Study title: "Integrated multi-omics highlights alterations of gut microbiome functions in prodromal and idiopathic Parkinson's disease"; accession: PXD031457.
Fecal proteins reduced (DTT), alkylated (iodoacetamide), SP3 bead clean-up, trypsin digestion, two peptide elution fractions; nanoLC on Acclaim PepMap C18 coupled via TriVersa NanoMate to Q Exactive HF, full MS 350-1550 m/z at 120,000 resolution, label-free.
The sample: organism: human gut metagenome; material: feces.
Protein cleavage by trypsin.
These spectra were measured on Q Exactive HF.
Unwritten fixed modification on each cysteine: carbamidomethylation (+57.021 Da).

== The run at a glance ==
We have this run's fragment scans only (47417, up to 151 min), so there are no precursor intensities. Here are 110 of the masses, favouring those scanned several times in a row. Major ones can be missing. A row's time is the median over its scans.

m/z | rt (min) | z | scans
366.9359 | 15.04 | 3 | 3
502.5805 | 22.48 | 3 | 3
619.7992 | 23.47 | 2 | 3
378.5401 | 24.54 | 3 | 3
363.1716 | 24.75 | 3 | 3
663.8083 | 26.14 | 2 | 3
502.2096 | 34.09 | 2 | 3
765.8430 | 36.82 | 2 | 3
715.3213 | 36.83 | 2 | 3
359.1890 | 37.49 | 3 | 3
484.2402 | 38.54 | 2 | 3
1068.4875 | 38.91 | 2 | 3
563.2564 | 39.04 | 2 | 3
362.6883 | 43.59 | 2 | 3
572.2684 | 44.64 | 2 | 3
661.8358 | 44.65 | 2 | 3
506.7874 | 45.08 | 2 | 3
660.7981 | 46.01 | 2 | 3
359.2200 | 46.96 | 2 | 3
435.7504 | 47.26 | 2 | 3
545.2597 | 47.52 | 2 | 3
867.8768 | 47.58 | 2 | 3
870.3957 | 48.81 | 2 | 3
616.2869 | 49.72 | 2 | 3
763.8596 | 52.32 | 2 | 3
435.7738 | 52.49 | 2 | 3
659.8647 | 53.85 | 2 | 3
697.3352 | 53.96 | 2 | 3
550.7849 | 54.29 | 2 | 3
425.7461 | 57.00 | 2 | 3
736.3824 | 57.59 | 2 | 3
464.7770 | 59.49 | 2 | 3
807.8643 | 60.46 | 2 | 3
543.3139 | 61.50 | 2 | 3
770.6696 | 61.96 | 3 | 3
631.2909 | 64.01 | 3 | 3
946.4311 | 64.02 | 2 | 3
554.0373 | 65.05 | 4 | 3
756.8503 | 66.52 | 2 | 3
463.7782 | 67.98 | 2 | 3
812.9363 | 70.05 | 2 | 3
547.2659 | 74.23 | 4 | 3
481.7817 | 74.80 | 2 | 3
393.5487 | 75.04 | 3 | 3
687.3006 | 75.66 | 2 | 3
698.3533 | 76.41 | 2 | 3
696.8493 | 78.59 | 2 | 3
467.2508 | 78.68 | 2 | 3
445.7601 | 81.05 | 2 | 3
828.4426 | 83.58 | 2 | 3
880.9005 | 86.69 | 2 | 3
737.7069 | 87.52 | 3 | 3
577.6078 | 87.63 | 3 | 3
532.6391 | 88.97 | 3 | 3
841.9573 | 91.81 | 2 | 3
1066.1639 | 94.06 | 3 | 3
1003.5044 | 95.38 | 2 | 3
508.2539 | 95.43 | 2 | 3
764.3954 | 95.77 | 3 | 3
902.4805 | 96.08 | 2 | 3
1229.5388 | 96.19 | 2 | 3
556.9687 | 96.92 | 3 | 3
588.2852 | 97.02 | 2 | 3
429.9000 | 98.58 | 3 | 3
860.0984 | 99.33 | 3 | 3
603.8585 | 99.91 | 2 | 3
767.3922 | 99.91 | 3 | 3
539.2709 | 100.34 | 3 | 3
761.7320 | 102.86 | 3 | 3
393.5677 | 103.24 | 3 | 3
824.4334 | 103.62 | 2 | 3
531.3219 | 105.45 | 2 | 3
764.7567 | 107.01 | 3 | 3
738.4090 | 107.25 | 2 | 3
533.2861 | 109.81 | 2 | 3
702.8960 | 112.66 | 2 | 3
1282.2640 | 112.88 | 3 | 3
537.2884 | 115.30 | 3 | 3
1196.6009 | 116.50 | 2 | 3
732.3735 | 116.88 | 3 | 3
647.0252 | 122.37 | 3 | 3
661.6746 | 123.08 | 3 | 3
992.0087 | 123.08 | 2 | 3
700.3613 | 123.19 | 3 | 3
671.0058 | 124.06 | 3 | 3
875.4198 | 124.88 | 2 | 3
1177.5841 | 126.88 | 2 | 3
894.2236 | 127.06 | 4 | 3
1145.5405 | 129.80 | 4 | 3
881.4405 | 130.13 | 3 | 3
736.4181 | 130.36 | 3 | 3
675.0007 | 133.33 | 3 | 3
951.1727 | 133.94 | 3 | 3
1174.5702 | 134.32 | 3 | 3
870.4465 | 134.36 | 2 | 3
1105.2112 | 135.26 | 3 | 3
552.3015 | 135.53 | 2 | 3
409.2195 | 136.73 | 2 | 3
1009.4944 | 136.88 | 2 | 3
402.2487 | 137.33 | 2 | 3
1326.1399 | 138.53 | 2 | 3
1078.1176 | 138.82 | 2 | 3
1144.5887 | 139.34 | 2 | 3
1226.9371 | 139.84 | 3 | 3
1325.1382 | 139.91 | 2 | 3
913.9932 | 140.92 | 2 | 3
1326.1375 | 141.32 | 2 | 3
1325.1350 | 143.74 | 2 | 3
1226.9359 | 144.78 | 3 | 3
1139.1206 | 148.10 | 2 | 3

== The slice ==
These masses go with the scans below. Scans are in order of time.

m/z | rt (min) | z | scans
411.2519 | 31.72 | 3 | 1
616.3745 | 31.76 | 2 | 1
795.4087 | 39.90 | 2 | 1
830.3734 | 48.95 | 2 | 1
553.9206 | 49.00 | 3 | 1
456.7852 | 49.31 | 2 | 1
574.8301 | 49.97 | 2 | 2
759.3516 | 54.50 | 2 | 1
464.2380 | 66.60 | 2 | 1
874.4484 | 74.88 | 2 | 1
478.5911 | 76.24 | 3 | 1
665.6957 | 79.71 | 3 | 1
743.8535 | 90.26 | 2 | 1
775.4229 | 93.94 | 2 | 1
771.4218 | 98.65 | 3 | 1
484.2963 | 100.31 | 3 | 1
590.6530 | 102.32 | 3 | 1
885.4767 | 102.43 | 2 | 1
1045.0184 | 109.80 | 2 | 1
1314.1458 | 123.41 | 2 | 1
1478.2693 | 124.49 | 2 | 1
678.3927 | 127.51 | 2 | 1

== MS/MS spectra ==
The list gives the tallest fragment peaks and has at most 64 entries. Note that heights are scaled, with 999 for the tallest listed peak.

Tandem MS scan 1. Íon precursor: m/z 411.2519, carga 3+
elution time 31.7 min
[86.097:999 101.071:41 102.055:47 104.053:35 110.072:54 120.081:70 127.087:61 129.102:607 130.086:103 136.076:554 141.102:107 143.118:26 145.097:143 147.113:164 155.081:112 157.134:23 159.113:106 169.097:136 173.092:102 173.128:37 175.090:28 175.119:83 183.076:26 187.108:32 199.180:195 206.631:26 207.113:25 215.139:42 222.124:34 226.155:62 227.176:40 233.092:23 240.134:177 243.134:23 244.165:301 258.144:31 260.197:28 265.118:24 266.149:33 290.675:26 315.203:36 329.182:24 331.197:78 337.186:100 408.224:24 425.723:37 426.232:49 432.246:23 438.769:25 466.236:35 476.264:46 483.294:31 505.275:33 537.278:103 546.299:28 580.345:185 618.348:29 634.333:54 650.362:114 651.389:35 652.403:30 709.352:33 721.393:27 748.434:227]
Rank 1: IIEKPAPAPAPK [firm, 99%]
Fragment ions: 86.097 -> imm. L/I, 102.055 -> imm. E, 129.102 -> y1-H2O, 130.086 -> y1-NH3, 147.113 -> y1, 199.180 -> a2, 206.631 -> y4 2+, 226.155 -> y2-H2O, 227.176 -> b2, 240.134 -> internal APA, 244.165 -> y2, 266.149 -> internal PAP, 290.675 -> y6 2+, 315.203 -> y3, 337.186 -> internal PAPA, 426.232 -> internal EKPA, 438.769 -> y9 2+, 483.294 -> y5, 505.275 -> internal PAPAPA, 580.345 -> y6, 652.403 -> b6, 748.434 -> y8

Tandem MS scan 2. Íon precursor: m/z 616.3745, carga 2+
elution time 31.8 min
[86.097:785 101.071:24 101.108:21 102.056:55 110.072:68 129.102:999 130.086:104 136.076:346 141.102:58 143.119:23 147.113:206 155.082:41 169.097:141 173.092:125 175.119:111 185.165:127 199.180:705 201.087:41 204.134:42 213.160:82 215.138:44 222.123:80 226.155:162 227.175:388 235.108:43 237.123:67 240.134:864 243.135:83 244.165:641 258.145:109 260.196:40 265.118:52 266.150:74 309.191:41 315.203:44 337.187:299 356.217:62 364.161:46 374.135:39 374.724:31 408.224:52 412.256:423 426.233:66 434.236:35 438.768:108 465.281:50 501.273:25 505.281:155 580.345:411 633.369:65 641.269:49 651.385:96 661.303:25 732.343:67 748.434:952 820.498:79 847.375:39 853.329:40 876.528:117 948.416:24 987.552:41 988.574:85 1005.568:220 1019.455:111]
Same neutral mass as scan 1, in a different charge state and at about the same time. The peaks in common include that scan's b2, y1, y2, y3, y6, y8 and y9 2+.
Rank 1: IIEKPAPAPAPK [firm, 99%]
Fragment ions: 86.097 -> imm. L/I, 101.108 -> imm. K, 102.056 -> imm. E, 129.102 -> y1-H2O, 130.086 -> y1-NH3, 141.102 -> internal PA-CO, 147.113 -> y1, 169.097 -> internal PA, 199.180 -> a2, 215.138 -> internal IE-CO, 226.155 -> y2-H2O, 227.175 -> b2, 240.134 -> internal APA, 243.135 -> internal IE, 244.165 -> y2, 258.145 -> internal EK, 266.150 -> internal PAP, 315.203 -> y3, 337.187 -> internal PAPA, 356.217 -> b3, 374.724 -> y8 2+, 412.256 -> y4, 426.233 -> internal EKPA, 434.236 -> internal PAPAP, 438.768 -> y9 2+, 580.345 -> y6, 651.385 -> y7, 748.434 -> y8, 820.498 -> b8, 876.528 -> y9, 987.552 -> y10-H2O, 988.574 -> b10, 1005.568 -> y10

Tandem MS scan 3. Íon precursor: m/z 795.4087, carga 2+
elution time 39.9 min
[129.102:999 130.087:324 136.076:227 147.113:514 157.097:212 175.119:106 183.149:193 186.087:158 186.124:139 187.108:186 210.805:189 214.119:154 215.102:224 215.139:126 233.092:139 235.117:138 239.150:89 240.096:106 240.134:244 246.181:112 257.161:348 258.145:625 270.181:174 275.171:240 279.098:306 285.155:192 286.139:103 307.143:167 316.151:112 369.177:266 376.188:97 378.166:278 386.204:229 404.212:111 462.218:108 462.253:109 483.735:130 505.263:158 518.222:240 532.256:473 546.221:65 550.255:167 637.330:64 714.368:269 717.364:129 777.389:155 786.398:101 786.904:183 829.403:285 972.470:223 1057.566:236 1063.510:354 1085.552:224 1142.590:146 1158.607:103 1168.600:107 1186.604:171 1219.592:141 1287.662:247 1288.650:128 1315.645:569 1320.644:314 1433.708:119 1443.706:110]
Rank 1: GVITSDRENLTEQK [firm, 99%]
Fragment ions: 129.102 -> a2, 130.087 -> y1-NH3, 147.113 -> y1, 157.097 -> b2, 215.139 -> internal IT, 257.161 -> y2-H2O, 258.145 -> y2-NH3, 270.181 -> b3, 275.171 -> y2, 386.204 -> y3-H2O, 404.212 -> y3, 505.263 -> y4, 714.368 -> y6-H2O, 717.364 -> y12 2+, 786.398 -> parent-H2O 2+, 786.904 -> parent-NH3 2+, 972.470 -> b9, 1057.566 -> a10, 1085.552 -> b10, 1158.607 -> a11, 1168.600 -> b11-H2O, 1186.604 -> b11, 1219.592 -> y10, 1315.645 -> b12, 1320.644 -> y11, 1433.708 -> y12, 1443.706 -> b13

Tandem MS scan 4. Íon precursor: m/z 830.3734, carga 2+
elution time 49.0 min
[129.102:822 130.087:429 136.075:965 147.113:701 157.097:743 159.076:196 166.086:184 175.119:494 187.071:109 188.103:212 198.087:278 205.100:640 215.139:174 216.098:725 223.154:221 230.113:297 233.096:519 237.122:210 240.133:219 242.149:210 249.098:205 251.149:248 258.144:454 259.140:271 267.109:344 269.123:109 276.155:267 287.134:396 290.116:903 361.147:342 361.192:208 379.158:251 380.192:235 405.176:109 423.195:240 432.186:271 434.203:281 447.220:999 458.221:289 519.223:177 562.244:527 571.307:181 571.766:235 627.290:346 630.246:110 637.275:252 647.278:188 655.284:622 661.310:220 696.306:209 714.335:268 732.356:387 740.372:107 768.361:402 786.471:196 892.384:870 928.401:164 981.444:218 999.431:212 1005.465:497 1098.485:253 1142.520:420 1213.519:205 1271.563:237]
Rank 1: TMGVEHICAVDGNEK [firm, 99%]
Fragment ions: 129.102 -> y1-H2O, 130.087 -> y1-NH3, 147.113 -> y1, 157.097 -> internal GV, 205.100 -> a2, 223.154 -> internal HI-CO, 233.096 -> b2, 249.098 -> internal EH-H2O, 251.149 -> internal HI, 258.144 -> y2-H2O, 267.109 -> internal EH, 276.155 -> y2, 290.116 -> b3, 380.192 -> internal EHI, 423.195 -> internal GVEH, 447.220 -> y4, 562.244 -> y5, 571.766 -> y10 2+, 627.290 -> y11-H2O 2+, 637.275 -> b6-H2O, 655.284 -> b6, 661.310 -> y6, 714.335 -> y13 2+, 732.356 -> y7, 740.372 -> a7, 768.361 -> b7, 892.384 -> y8, 928.401 -> b8, 999.431 -> b9, 1005.465 -> y9, 1142.520 -> y10, 1213.519 -> b11, 1271.563 -> y11

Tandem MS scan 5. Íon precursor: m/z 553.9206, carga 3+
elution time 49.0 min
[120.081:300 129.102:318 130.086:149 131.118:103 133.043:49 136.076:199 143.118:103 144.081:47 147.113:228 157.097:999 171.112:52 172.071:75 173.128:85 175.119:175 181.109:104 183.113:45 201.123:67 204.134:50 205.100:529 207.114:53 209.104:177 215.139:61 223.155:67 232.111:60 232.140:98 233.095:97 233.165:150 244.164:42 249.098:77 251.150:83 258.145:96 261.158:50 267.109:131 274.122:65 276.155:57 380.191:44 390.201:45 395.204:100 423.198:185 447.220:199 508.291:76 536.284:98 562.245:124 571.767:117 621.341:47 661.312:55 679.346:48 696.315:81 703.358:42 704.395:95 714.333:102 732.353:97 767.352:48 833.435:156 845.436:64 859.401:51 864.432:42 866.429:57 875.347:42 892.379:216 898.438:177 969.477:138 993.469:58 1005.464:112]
Same neutral mass as scan 4, at another charge and at about the same time. Recurring here: scan 4's y4, y5, y6, y7, y8, y9, y10 2+ and y13 2+.
Rank 1: TMGVEHICAVDGNEK [firm, 99%]
Fragment ions: 129.102 -> y1-H2O, 130.086 -> y1-NH3, 133.043 -> imm. C(cam), 147.113 -> y1, 205.100 -> a2, 233.095 -> b2, 258.145 -> y2-H2O, 276.155 -> y2, 380.191 -> internal EHI, 390.201 -> y3, 423.198 -> internal GVEH, 447.220 -> y4, 562.245 -> y5, 571.767 -> y10 2+, 661.312 -> y6, 714.333 -> y13 2+, 732.353 -> y7, 892.379 -> y8, 1005.464 -> y9

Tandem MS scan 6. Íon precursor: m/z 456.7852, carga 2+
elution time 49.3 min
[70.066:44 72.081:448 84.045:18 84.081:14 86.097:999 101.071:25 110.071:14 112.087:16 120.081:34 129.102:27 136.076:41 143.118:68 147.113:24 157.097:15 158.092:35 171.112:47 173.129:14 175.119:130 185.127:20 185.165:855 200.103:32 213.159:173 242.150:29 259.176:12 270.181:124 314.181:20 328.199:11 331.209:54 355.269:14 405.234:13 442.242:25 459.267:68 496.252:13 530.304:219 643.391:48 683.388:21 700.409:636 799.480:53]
Rank 1: LVGLAQGVR [firm, 99%]
Fragment ions: 72.081 -> imm. V, 84.045 -> imm. Q-NH3, 86.097 -> imm. L/I, 101.071 -> imm. Q, 112.087 -> imm. R-NH3, 129.102 -> internal VG-CO, 143.118 -> internal GL-CO, 157.097 -> internal VG, 158.092 -> y1-NH3, 171.112 -> internal GL, 175.119 -> y1, 185.127 -> internal LA, 185.165 -> a2, 200.103 -> internal AQ, 213.159 -> b2, 242.150 -> internal GLA, 270.181 -> b3, 314.181 -> y3-NH3, 331.209 -> y3, 442.242 -> y4-NH3, 459.267 -> y4, 530.304 -> y5, 643.391 -> y6, 683.388 -> y7-NH3, 700.409 -> y7, 799.480 -> y8

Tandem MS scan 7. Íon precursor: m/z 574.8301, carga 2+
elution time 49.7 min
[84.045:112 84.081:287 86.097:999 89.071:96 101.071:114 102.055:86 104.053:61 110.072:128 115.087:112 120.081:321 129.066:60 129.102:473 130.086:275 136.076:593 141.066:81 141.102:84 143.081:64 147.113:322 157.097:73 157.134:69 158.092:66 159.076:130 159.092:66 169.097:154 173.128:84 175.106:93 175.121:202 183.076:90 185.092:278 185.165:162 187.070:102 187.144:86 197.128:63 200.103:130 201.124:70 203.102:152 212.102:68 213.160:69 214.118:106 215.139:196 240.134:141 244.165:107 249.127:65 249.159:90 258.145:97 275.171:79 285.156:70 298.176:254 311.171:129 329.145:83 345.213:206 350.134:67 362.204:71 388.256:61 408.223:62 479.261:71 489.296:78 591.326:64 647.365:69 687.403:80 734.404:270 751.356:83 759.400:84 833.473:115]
Rank 1: TTLVSASTLQK [firm, 99%]
Fragment ions: 84.045 -> imm. Q-NH3, 84.081 -> imm. K-NH3, 86.097 -> imm. L/I, 101.071 -> imm. Q, 129.102 -> y1-H2O, 130.086 -> y1-NH3, 147.113 -> y1, 175.106 -> a2, 185.092 -> b2-H2O, 203.102 -> b2, 258.145 -> y2-NH3, 275.171 -> y2, 298.176 -> b3-H2O, 388.256 -> y3, 489.296 -> y4, 647.365 -> y6, 734.404 -> y7, 833.473 -> y8

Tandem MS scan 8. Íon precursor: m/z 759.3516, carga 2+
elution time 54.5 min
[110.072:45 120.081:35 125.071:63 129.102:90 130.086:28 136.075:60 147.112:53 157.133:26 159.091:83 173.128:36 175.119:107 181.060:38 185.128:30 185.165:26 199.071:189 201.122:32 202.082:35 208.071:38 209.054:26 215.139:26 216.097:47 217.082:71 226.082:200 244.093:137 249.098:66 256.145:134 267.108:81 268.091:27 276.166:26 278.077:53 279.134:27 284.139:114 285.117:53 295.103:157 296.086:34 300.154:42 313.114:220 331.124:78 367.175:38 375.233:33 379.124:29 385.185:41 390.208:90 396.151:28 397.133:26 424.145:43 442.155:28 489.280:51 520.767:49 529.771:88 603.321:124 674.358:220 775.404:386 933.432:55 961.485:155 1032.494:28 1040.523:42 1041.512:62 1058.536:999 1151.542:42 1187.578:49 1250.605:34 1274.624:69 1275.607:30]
Rank 1: ENSEPWTANVNTR [firm, 99%]
Fragment ions: 159.091 -> imm. W, 175.119 -> y1, 199.071 -> internal SE-H2O, 202.082 -> internal NS, 216.097 -> a2, 217.082 -> internal SE, 226.082 -> b2-H2O, 244.093 -> b2, 256.145 -> internal PW-CO, 276.166 -> y2, 284.139 -> internal PW, 313.114 -> b3-H2O, 331.124 -> b3, 367.175 -> internal PWT-H2O, 385.185 -> internal PWT, 390.208 -> y3, 442.155 -> b4-H2O, 489.280 -> y4, 520.767 -> y9-H2O 2+, 529.771 -> y9 2+, 603.321 -> y5, 674.358 -> y6, 775.404 -> y7, 961.485 -> y8, 1040.523 -> y9-H2O, 1041.512 -> y9-NH3, 1058.536 -> y9, 1187.578 -> y10

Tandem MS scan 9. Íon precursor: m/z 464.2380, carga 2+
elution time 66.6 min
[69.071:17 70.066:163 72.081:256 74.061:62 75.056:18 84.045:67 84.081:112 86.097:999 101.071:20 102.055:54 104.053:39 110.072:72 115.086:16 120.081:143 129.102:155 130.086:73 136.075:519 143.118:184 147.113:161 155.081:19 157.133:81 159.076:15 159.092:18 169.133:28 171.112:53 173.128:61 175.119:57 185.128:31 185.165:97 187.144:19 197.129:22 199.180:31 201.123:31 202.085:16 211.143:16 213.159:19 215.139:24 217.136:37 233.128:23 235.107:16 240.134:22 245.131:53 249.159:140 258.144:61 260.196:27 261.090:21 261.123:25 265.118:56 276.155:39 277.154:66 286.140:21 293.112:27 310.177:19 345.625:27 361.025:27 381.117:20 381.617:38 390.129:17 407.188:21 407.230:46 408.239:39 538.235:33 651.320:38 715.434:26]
Rank 1: LYLMMEK [fair, 75%]
Fragment ions: 84.045 -> imm. E-H2O, 84.081 -> imm. K-NH3, 86.097 -> imm. L/I, 102.055 -> imm. E, 104.053 -> imm. M, 129.102 -> y1-H2O, 130.086 -> y1-NH3, 136.075 -> imm. Y, 147.113 -> y1, 217.136 -> internal LM-CO, 245.131 -> internal LM, 249.159 -> a2, 258.144 -> y2-H2O, 261.090 -> internal ME, 276.155 -> y2, 277.154 -> b2, 538.235 -> y4, 651.320 -> y5

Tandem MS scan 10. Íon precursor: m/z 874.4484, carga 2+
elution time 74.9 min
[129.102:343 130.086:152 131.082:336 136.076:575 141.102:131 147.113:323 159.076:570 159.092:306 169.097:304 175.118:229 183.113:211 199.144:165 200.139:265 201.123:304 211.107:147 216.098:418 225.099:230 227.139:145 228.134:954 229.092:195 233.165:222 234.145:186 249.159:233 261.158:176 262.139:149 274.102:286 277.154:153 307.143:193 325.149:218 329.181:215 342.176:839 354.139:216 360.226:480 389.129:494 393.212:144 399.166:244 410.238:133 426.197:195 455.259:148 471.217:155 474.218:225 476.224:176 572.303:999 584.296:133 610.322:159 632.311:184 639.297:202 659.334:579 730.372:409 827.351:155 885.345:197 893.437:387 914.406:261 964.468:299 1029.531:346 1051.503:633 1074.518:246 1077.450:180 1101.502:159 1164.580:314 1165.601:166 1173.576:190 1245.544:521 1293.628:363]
Rank 1: LNNIEISAYASPDGGVK [firm, 99%]
Fragment ions: 129.102 -> y1-H2O, 130.086 -> y1-NH3, 131.082 -> internal SA-CO, 136.076 -> imm. Y, 147.113 -> y1, 159.076 -> internal SA, 183.113 -> internal IS-H2O, 200.139 -> a2, 201.123 -> internal IS, 211.107 -> b2-NH3, 228.134 -> b2, 229.092 -> internal NN, 325.149 -> b3-NH3, 342.176 -> b3, 360.226 -> y4, 426.197 -> internal PDGGV, 455.259 -> b4, 471.217 -> internal NNIE, 572.303 -> y6, 584.296 -> b5, 659.334 -> y7, 730.372 -> y8, 893.437 -> y9, 964.468 -> y10, 1051.503 -> y11, 1164.580 -> y12, 1293.628 -> y13

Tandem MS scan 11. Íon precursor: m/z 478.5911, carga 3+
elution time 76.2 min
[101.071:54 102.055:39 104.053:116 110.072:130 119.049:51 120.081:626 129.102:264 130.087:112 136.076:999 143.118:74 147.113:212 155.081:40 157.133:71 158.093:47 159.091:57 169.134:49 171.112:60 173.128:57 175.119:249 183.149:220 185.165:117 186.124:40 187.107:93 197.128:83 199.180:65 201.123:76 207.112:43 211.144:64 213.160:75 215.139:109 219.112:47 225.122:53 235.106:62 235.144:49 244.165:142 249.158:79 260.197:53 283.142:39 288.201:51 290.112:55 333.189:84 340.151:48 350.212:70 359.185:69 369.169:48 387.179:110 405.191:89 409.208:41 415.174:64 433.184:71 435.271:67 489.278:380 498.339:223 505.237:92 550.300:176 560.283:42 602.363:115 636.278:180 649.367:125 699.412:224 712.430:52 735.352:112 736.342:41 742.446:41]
Rank 1: KGDGFMVPIGVSAR [firm, 99%]
Fragment ions: 104.053 -> imm. M, 120.081 -> imm. F, 158.093 -> y1-NH3, 175.119 -> y1, 186.124 -> b2, 283.142 -> b3-H2O, 333.189 -> y3, 350.212 -> y7 2+, 489.278 -> y5, 505.237 -> b5, 602.363 -> y6, 636.278 -> b6, 699.412 -> y7, 735.352 -> b7

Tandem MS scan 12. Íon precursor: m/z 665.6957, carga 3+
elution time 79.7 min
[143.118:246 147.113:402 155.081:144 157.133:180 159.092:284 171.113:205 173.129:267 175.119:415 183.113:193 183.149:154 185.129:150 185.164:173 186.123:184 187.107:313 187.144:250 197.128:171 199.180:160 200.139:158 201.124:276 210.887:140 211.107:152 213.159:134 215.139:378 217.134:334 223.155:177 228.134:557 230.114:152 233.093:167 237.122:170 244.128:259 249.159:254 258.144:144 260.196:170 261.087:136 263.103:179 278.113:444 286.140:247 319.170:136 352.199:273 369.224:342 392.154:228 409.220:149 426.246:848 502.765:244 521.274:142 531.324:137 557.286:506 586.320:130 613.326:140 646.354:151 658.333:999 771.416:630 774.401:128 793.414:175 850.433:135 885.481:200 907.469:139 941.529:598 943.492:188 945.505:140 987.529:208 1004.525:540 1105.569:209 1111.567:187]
Rank 1: LKEQNPGSTVGILTMGPPR [firm, 99%]
Fragment ions: 175.119 -> y1, 258.144 -> internal TVG, 352.199 -> y3-NH3, 369.224 -> y3, 409.220 -> y4-NH3, 426.246 -> y4, 557.286 -> y5, 613.326 -> b5, 658.333 -> y6, 771.416 -> y7, 941.529 -> y9, 1111.567 -> b11

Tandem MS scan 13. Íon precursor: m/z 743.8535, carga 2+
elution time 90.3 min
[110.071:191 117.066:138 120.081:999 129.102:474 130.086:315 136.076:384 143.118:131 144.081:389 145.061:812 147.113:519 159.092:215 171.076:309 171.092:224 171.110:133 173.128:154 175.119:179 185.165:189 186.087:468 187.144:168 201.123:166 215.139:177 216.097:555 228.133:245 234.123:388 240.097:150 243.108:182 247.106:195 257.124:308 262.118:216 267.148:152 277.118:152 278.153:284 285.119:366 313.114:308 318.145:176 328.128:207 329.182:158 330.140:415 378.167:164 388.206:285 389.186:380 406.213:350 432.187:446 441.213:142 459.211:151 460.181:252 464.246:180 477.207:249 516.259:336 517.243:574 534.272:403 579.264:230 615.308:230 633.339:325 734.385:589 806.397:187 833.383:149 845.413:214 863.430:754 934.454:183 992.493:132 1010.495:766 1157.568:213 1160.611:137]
Rank 1: SGANFFETVQQMK [firm, 99%]
Fragment ions: 117.066 -> a2, 120.081 -> imm. F, 129.102 -> y1-H2O, 130.086 -> y1-NH3, 145.061 -> b2, 147.113 -> y1, 173.128 -> internal TV-CO, 186.087 -> internal AN, 201.123 -> internal TV, 216.097 -> b3, 228.133 -> internal VQ, 234.123 -> internal NF-CO, 243.108 -> internal GAN, 257.124 -> internal QQ, 262.118 -> internal NF, 277.118 -> internal FE, 278.153 -> y2, 313.114 -> b4-NH3, 329.182 -> internal TVQ, 330.140 -> b4, 378.167 -> internal FET, 389.186 -> y3-NH3, 406.213 -> y3, 460.181 -> b5-NH3, 477.207 -> b5, 516.259 -> y4-H2O, 517.243 -> y4-NH3, 534.272 -> y4, 633.339 -> y5, 734.385 -> y6, 845.413 -> y7-H2O, 863.430 -> y7, 992.493 -> y8-H2O, 1010.495 -> y8, 1157.568 -> y9

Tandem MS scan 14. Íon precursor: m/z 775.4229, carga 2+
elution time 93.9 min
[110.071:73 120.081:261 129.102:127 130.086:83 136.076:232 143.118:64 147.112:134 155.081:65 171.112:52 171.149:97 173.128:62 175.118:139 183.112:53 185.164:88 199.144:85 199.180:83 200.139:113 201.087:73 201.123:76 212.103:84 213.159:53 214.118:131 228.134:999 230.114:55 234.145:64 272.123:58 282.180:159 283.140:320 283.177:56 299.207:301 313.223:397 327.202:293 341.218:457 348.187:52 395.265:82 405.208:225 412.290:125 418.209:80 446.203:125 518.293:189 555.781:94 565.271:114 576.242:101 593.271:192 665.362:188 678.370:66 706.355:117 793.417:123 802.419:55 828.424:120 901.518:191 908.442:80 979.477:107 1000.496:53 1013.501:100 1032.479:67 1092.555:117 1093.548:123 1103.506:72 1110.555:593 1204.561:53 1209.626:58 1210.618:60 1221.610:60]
Rank 1: GGLIVPGQYFIGNSK [firm, 99%]
Fragment ions: 120.081 -> imm. F, 129.102 -> y1-H2O, 130.086 -> y1-NH3, 136.076 -> imm. Y, 143.118 -> internal GL-CO, 147.112 -> y1, 155.081 -> internal PG, 171.112 -> internal GL, 185.164 -> internal IV-CO, 200.139 -> a3, 213.159 -> internal IV, 228.134 -> b3, 234.145 -> y2, 283.140 -> internal PGQ, 313.223 -> a4, 341.218 -> b4, 348.187 -> y3, 405.208 -> y4, 446.203 -> internal PGQY, 518.293 -> y5, 555.781 -> y10 2+, 593.271 -> internal PGQYF, 665.362 -> y6, 706.355 -> internal PGQYFI, 828.424 -> y7, 1013.501 -> y9, 1092.555 -> y10-H2O, 1110.555 -> y10, 1209.626 -> y11

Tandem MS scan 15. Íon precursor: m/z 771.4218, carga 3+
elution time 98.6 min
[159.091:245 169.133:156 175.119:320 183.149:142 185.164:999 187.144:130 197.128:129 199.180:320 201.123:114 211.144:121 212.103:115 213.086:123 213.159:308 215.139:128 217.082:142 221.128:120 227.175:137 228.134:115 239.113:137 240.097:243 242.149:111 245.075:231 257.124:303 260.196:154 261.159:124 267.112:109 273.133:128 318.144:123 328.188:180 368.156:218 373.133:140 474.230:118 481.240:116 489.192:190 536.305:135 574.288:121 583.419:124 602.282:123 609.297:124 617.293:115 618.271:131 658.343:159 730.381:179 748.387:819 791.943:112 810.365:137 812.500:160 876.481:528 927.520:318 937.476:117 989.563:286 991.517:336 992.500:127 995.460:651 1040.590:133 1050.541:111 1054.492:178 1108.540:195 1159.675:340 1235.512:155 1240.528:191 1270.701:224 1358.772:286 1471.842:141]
Rank 1: IVDEQQQLAQGIIKPDEFIK [firm, 99%]
Fragment ions: 185.164 -> a2, 213.159 -> b2, 257.124 -> internal AQG, 260.196 -> y2, 328.188 -> b3, 373.133 -> internal DEQ, 536.305 -> y4, 602.282 -> internal PDEFI, 730.381 -> y6-H2O, 748.387 -> y6, 791.943 -> y14-NH3 2+, 876.481 -> y7, 989.563 -> y8, 1050.541 -> y18 2+, 1159.675 -> y10, 1270.701 -> y11-NH3, 1358.772 -> y12, 1471.842 -> y13

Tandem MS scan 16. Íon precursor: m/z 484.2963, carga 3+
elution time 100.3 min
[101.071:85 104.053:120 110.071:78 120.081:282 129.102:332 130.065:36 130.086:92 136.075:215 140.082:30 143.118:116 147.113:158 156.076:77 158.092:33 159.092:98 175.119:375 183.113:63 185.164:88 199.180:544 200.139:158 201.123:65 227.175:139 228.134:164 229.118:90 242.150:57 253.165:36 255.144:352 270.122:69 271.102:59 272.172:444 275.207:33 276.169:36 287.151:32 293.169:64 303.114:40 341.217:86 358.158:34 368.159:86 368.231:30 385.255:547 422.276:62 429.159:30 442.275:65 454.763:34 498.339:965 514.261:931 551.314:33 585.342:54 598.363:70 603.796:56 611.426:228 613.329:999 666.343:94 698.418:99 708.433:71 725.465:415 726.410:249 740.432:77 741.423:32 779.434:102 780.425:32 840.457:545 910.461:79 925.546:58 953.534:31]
Rank 1: IREDVINILIPR [tentative, 50%] or IREDVLNILIPR [tentative, 50%]
Mass alone cannot separate the I and L versions.
Fragment ions for the leading candidate: 158.092 -> y1-NH3, 175.119 -> y1, 199.180 -> internal IL-CO, 200.139 -> internal IN-CO, 227.175 -> internal IL, 228.134 -> internal IN, 253.165 -> b2-NH3, 255.144 -> y2-NH3, 272.172 -> y2, 341.217 -> internal INI, 368.231 -> y3-NH3, 385.255 -> y3, 498.339 -> y4, 514.261 -> b4, 611.426 -> y5, 613.329 -> b5, 698.418 -> a6, 708.433 -> y6-NH3, 725.465 -> y6, 726.410 -> b6, 840.457 -> b7, 925.546 -> a8, 953.534 -> b8

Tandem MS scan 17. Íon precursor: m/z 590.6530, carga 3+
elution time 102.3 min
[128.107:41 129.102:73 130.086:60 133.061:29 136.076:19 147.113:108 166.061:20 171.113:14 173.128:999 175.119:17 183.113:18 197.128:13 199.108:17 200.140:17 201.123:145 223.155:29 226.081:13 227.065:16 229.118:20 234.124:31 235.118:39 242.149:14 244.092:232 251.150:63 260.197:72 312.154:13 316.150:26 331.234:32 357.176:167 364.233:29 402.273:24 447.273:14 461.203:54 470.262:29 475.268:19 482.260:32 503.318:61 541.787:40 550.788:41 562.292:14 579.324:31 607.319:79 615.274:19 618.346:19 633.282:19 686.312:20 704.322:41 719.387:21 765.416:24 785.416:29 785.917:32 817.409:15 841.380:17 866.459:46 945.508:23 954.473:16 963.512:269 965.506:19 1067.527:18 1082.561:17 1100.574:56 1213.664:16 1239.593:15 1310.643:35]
Rank 1: SLDQLLHPTFDTAALK [firm, 99%]
Fragment ions: 129.102 -> y1-H2O, 130.086 -> y1-NH3, 147.113 -> y1, 171.113 -> internal PT-CO, 173.128 -> a2, 183.113 -> b2-H2O, 199.108 -> internal PT, 201.123 -> b2, 223.155 -> internal LH-CO, 229.118 -> internal LD, 235.118 -> internal HP, 242.149 -> internal QL, 244.092 -> internal DQ, 251.150 -> internal LH, 260.197 -> y2, 316.150 -> b3, 331.234 -> y3, 357.176 -> internal LDQ, 364.233 -> internal LLH, 402.273 -> y4, 461.203 -> internal PTFD, 470.262 -> internal LDQL, 482.260 -> y9 2+, 503.318 -> y5, 541.787 -> y10-H2O 2+, 550.788 -> y10 2+, 618.346 -> y6, 719.387 -> y13-NH3 2+, 765.416 -> y7, 785.416 -> y14 2+, 785.917 -> y14 2+ 13C, 866.459 -> y8, 945.508 -> y9-H2O, 963.512 -> y9, 1082.561 -> y10-H2O, 1100.574 -> y10, 1213.664 -> y11

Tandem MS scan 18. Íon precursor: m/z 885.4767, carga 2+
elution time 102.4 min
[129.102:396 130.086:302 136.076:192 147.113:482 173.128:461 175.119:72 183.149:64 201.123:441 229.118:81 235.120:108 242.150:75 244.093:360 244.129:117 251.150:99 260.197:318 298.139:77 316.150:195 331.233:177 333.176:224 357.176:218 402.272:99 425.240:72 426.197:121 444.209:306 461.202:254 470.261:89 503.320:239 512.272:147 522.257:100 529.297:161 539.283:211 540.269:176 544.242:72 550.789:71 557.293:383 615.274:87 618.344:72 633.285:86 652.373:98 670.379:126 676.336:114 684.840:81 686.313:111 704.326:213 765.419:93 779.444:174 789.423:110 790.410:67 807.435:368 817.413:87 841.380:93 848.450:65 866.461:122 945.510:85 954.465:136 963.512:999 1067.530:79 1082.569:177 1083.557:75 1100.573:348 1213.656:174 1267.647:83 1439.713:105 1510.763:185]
The same neutral mass as scan 17, at another charge and at about the same time. Recurring here: that scan's y5, y6, y7, y8, y9, y10, y10 2+ and y11.
Rank 1: SLDQLLHPTFDTAALK [firm, 99%]
Fragment ions: 129.102 -> y1-H2O, 130.086 -> y1-NH3, 147.113 -> y1, 173.128 -> a2, 201.123 -> b2, 229.118 -> internal LD, 235.120 -> internal HP, 242.150 -> internal QL, 244.093 -> internal DQ, 244.129 -> internal TAA, 251.150 -> internal LH, 260.197 -> y2, 298.139 -> b3-H2O, 316.150 -> b3, 331.233 -> y3, 357.176 -> internal LDQ, 402.272 -> y4, 426.197 -> b4-H2O, 444.209 -> b4, 461.202 -> internal PTFD, 470.261 -> internal LDQL, 503.320 -> y5, 529.297 -> a5, 539.283 -> b5-H2O, 540.269 -> b5-NH3, 550.789 -> y10 2+, 557.293 -> b5, 618.344 -> y6, 633.285 -> internal PTFDTA, 652.373 -> b6-H2O, 670.379 -> b6, 676.336 -> b12-NH3 2+, 684.840 -> b12 2+, 765.419 -> y7, 779.444 -> a7, 789.423 -> b7-H2O, 790.410 -> b7-NH3, 807.435 -> b7, 848.450 -> y8-H2O, 866.461 -> y8, 945.510 -> y9-H2O, 963.512 -> y9, 1082.569 -> y10-H2O, 1083.557 -> y10-NH3, 1100.573 -> y10, 1213.656 -> y11, 1439.713 -> b13, 1510.763 -> b14

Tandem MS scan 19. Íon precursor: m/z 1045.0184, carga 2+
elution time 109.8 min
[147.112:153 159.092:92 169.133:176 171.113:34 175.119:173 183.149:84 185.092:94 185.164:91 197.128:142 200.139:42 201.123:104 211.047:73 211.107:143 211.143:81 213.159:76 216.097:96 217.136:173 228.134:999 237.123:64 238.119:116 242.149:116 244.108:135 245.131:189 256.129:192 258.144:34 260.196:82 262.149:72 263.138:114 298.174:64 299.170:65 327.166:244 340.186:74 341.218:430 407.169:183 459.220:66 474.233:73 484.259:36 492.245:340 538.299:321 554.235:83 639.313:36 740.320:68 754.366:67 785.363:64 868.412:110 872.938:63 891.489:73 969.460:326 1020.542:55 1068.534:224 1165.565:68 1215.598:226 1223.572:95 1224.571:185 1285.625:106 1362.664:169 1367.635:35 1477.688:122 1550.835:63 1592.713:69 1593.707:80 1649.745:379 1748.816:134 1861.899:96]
Rank 1: VQLVGDDFFVTNTDYLSR [firm, 99%]
Fragment ions: 175.119 -> y1, 185.164 -> internal LV-CO, 200.139 -> a2, 201.123 -> internal VT, 211.107 -> b2-NH3, 213.159 -> internal LV, 216.097 -> internal TN, 228.134 -> b2, 242.149 -> internal QL, 262.149 -> y2, 341.218 -> b3, 538.299 -> y4, 754.366 -> y6, 868.412 -> y7, 969.460 -> y8, 1068.534 -> y9, 1215.598 -> y10, 1362.664 -> y11, 1477.688 -> y12, 1592.713 -> y13, 1593.707 -> y13 13C, 1649.745 -> y14, 1748.816 -> y15, 1861.899 -> y16

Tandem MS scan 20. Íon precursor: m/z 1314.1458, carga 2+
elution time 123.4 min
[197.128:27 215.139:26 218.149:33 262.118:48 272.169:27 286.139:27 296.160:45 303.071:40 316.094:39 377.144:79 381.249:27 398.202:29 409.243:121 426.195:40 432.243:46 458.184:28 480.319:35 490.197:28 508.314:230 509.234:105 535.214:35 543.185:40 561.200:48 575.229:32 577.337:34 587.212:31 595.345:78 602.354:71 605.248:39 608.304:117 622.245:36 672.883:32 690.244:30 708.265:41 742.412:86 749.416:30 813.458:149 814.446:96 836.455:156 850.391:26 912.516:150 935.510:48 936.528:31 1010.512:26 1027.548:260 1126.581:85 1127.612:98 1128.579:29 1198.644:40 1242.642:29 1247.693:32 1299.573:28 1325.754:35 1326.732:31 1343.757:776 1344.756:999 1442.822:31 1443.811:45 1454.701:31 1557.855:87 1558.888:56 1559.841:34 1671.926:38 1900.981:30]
Rank 1: DSMSGTFNDIDVPPTLVSFAVDVAK as its M+2 isotope [good, 90%]
Fragment ions: 218.149 -> y2, 286.139 -> internal AVD, 296.160 -> internal PPT, 316.094 -> b3-H2O, 377.144 -> internal FND, 409.243 -> internal PPTL, 432.243 -> y4, 458.184 -> internal NDID, 508.314 -> internal PPTLV, 561.200 -> b6-H2O, 595.345 -> internal PPTLVS, 602.354 -> y6, 708.265 -> b7-H2O, 749.416 -> y7, 836.455 -> y8, 935.510 -> y9, 1325.754 -> y13-H2O, 1326.732 -> y13-NH3, 1343.757 -> y13, 1344.756 -> y13 13C, 1442.822 -> y14, 1557.855 -> y15

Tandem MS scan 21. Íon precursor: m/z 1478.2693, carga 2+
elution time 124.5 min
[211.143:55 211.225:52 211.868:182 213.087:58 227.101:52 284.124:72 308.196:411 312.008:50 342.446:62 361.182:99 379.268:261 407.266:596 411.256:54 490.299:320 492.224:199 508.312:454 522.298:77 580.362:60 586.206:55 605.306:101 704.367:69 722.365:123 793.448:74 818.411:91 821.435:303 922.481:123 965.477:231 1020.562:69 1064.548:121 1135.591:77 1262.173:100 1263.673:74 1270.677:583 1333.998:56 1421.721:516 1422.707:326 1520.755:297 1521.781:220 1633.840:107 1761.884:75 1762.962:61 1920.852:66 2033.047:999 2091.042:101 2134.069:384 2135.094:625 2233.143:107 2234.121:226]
Rank 1: DLGEPPLVTPSSQIVGTQAVFNVLMGER as its M+1 isotope [firm, 99%]
Fragment ions: 211.143 -> internal PL, 227.101 -> internal EP, 284.124 -> internal GEP, 308.196 -> internal PPL, 361.182 -> y3, 407.266 -> internal PPLV, 411.256 -> internal PLVT, 492.224 -> y4, 508.312 -> internal PPLVT, 605.306 -> y5, 704.367 -> y6, 722.365 -> b7, 818.411 -> y7, 821.435 -> b8, 922.481 -> b9, 965.477 -> y8, 1064.548 -> y9, 1135.591 -> y10, 1262.173 -> y24-NH3 2+, 1263.673 -> y11, 1270.677 -> y24 2+, 1421.721 -> y13, 1520.755 -> y14, 1633.840 -> y15, 2033.047 -> y19, 2134.069 -> y20, 2233.143 -> y21, 2234.121 -> b22-NH3

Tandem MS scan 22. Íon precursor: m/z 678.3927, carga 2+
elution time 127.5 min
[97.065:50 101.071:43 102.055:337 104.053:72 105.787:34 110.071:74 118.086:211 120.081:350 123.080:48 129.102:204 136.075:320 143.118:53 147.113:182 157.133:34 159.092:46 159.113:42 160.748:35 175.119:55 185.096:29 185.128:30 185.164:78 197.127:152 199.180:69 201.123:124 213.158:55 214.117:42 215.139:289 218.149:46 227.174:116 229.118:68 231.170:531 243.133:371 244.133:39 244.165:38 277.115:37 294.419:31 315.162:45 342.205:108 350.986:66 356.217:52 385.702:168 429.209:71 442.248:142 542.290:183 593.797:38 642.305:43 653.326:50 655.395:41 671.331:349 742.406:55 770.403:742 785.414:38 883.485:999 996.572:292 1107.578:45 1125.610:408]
Rank 1: KGDGALEVLLELV [firm, 99%]
Fragment ions: 102.055 -> imm. E, 118.086 -> y1, 157.133 -> internal AL-CO, 185.128 -> internal AL, 199.180 -> internal LL-CO, 201.123 -> internal EV-CO, 213.158 -> y2-H2O, 215.139 -> internal LE-CO, 227.174 -> internal LL, 229.118 -> internal EV, 231.170 -> y2, 243.133 -> internal LE, 342.205 -> y3-H2O, 356.217 -> internal LLE, 385.702 -> b8 2+, 429.209 -> b5, 442.248 -> b9 2+, 542.290 -> b6, 653.326 -> b7-H2O, 671.331 -> b7, 742.406 -> a8, 770.403 -> b8, 883.485 -> b9, 996.572 -> b10, 1125.610 -> b11

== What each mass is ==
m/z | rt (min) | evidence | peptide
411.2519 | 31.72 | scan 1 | IIEKPAPAPAPK
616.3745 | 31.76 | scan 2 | IIEKPAPAPAPK
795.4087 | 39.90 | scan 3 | GVITSDRENLTEQK
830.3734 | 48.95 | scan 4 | TMGVEHICAVDGNEK
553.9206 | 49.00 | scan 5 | TMGVEHICAVDGNEK
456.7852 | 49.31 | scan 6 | LVGLAQGVR
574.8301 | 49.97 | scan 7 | TTLVSASTLQK
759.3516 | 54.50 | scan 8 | ENSEPWTANVNTR
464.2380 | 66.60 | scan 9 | LYLMMEK (uncertain)
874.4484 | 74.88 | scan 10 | LNNIEISAYASPDGGVK
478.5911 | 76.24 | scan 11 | KGDGFMVPIGVSAR
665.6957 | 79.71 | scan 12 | LKEQNPGSTVGILTMGPPR
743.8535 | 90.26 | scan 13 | SGANFFETVQQMK
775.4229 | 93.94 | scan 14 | GGLIVPGQYFIGNSK
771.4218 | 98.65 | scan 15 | IVDEQQQLAQGIIKPDEFIK
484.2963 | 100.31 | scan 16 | IREDVINILIPR (I or L uncertain)
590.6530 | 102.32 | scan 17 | SLDQLLHPTFDTAALK
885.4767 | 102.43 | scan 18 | SLDQLLHPTFDTAALK
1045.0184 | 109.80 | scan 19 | VQLVGDDFFVTNTDYLSR
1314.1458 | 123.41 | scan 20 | DSMSGTFNDIDVPPTLVSFAVDVAK as its M+2 isotope
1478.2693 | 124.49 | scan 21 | DLGEPPLVTPSSQIVGTQAVFNVLMGER as its M+1 isotope
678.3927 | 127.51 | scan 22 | KGDGALEVLLELV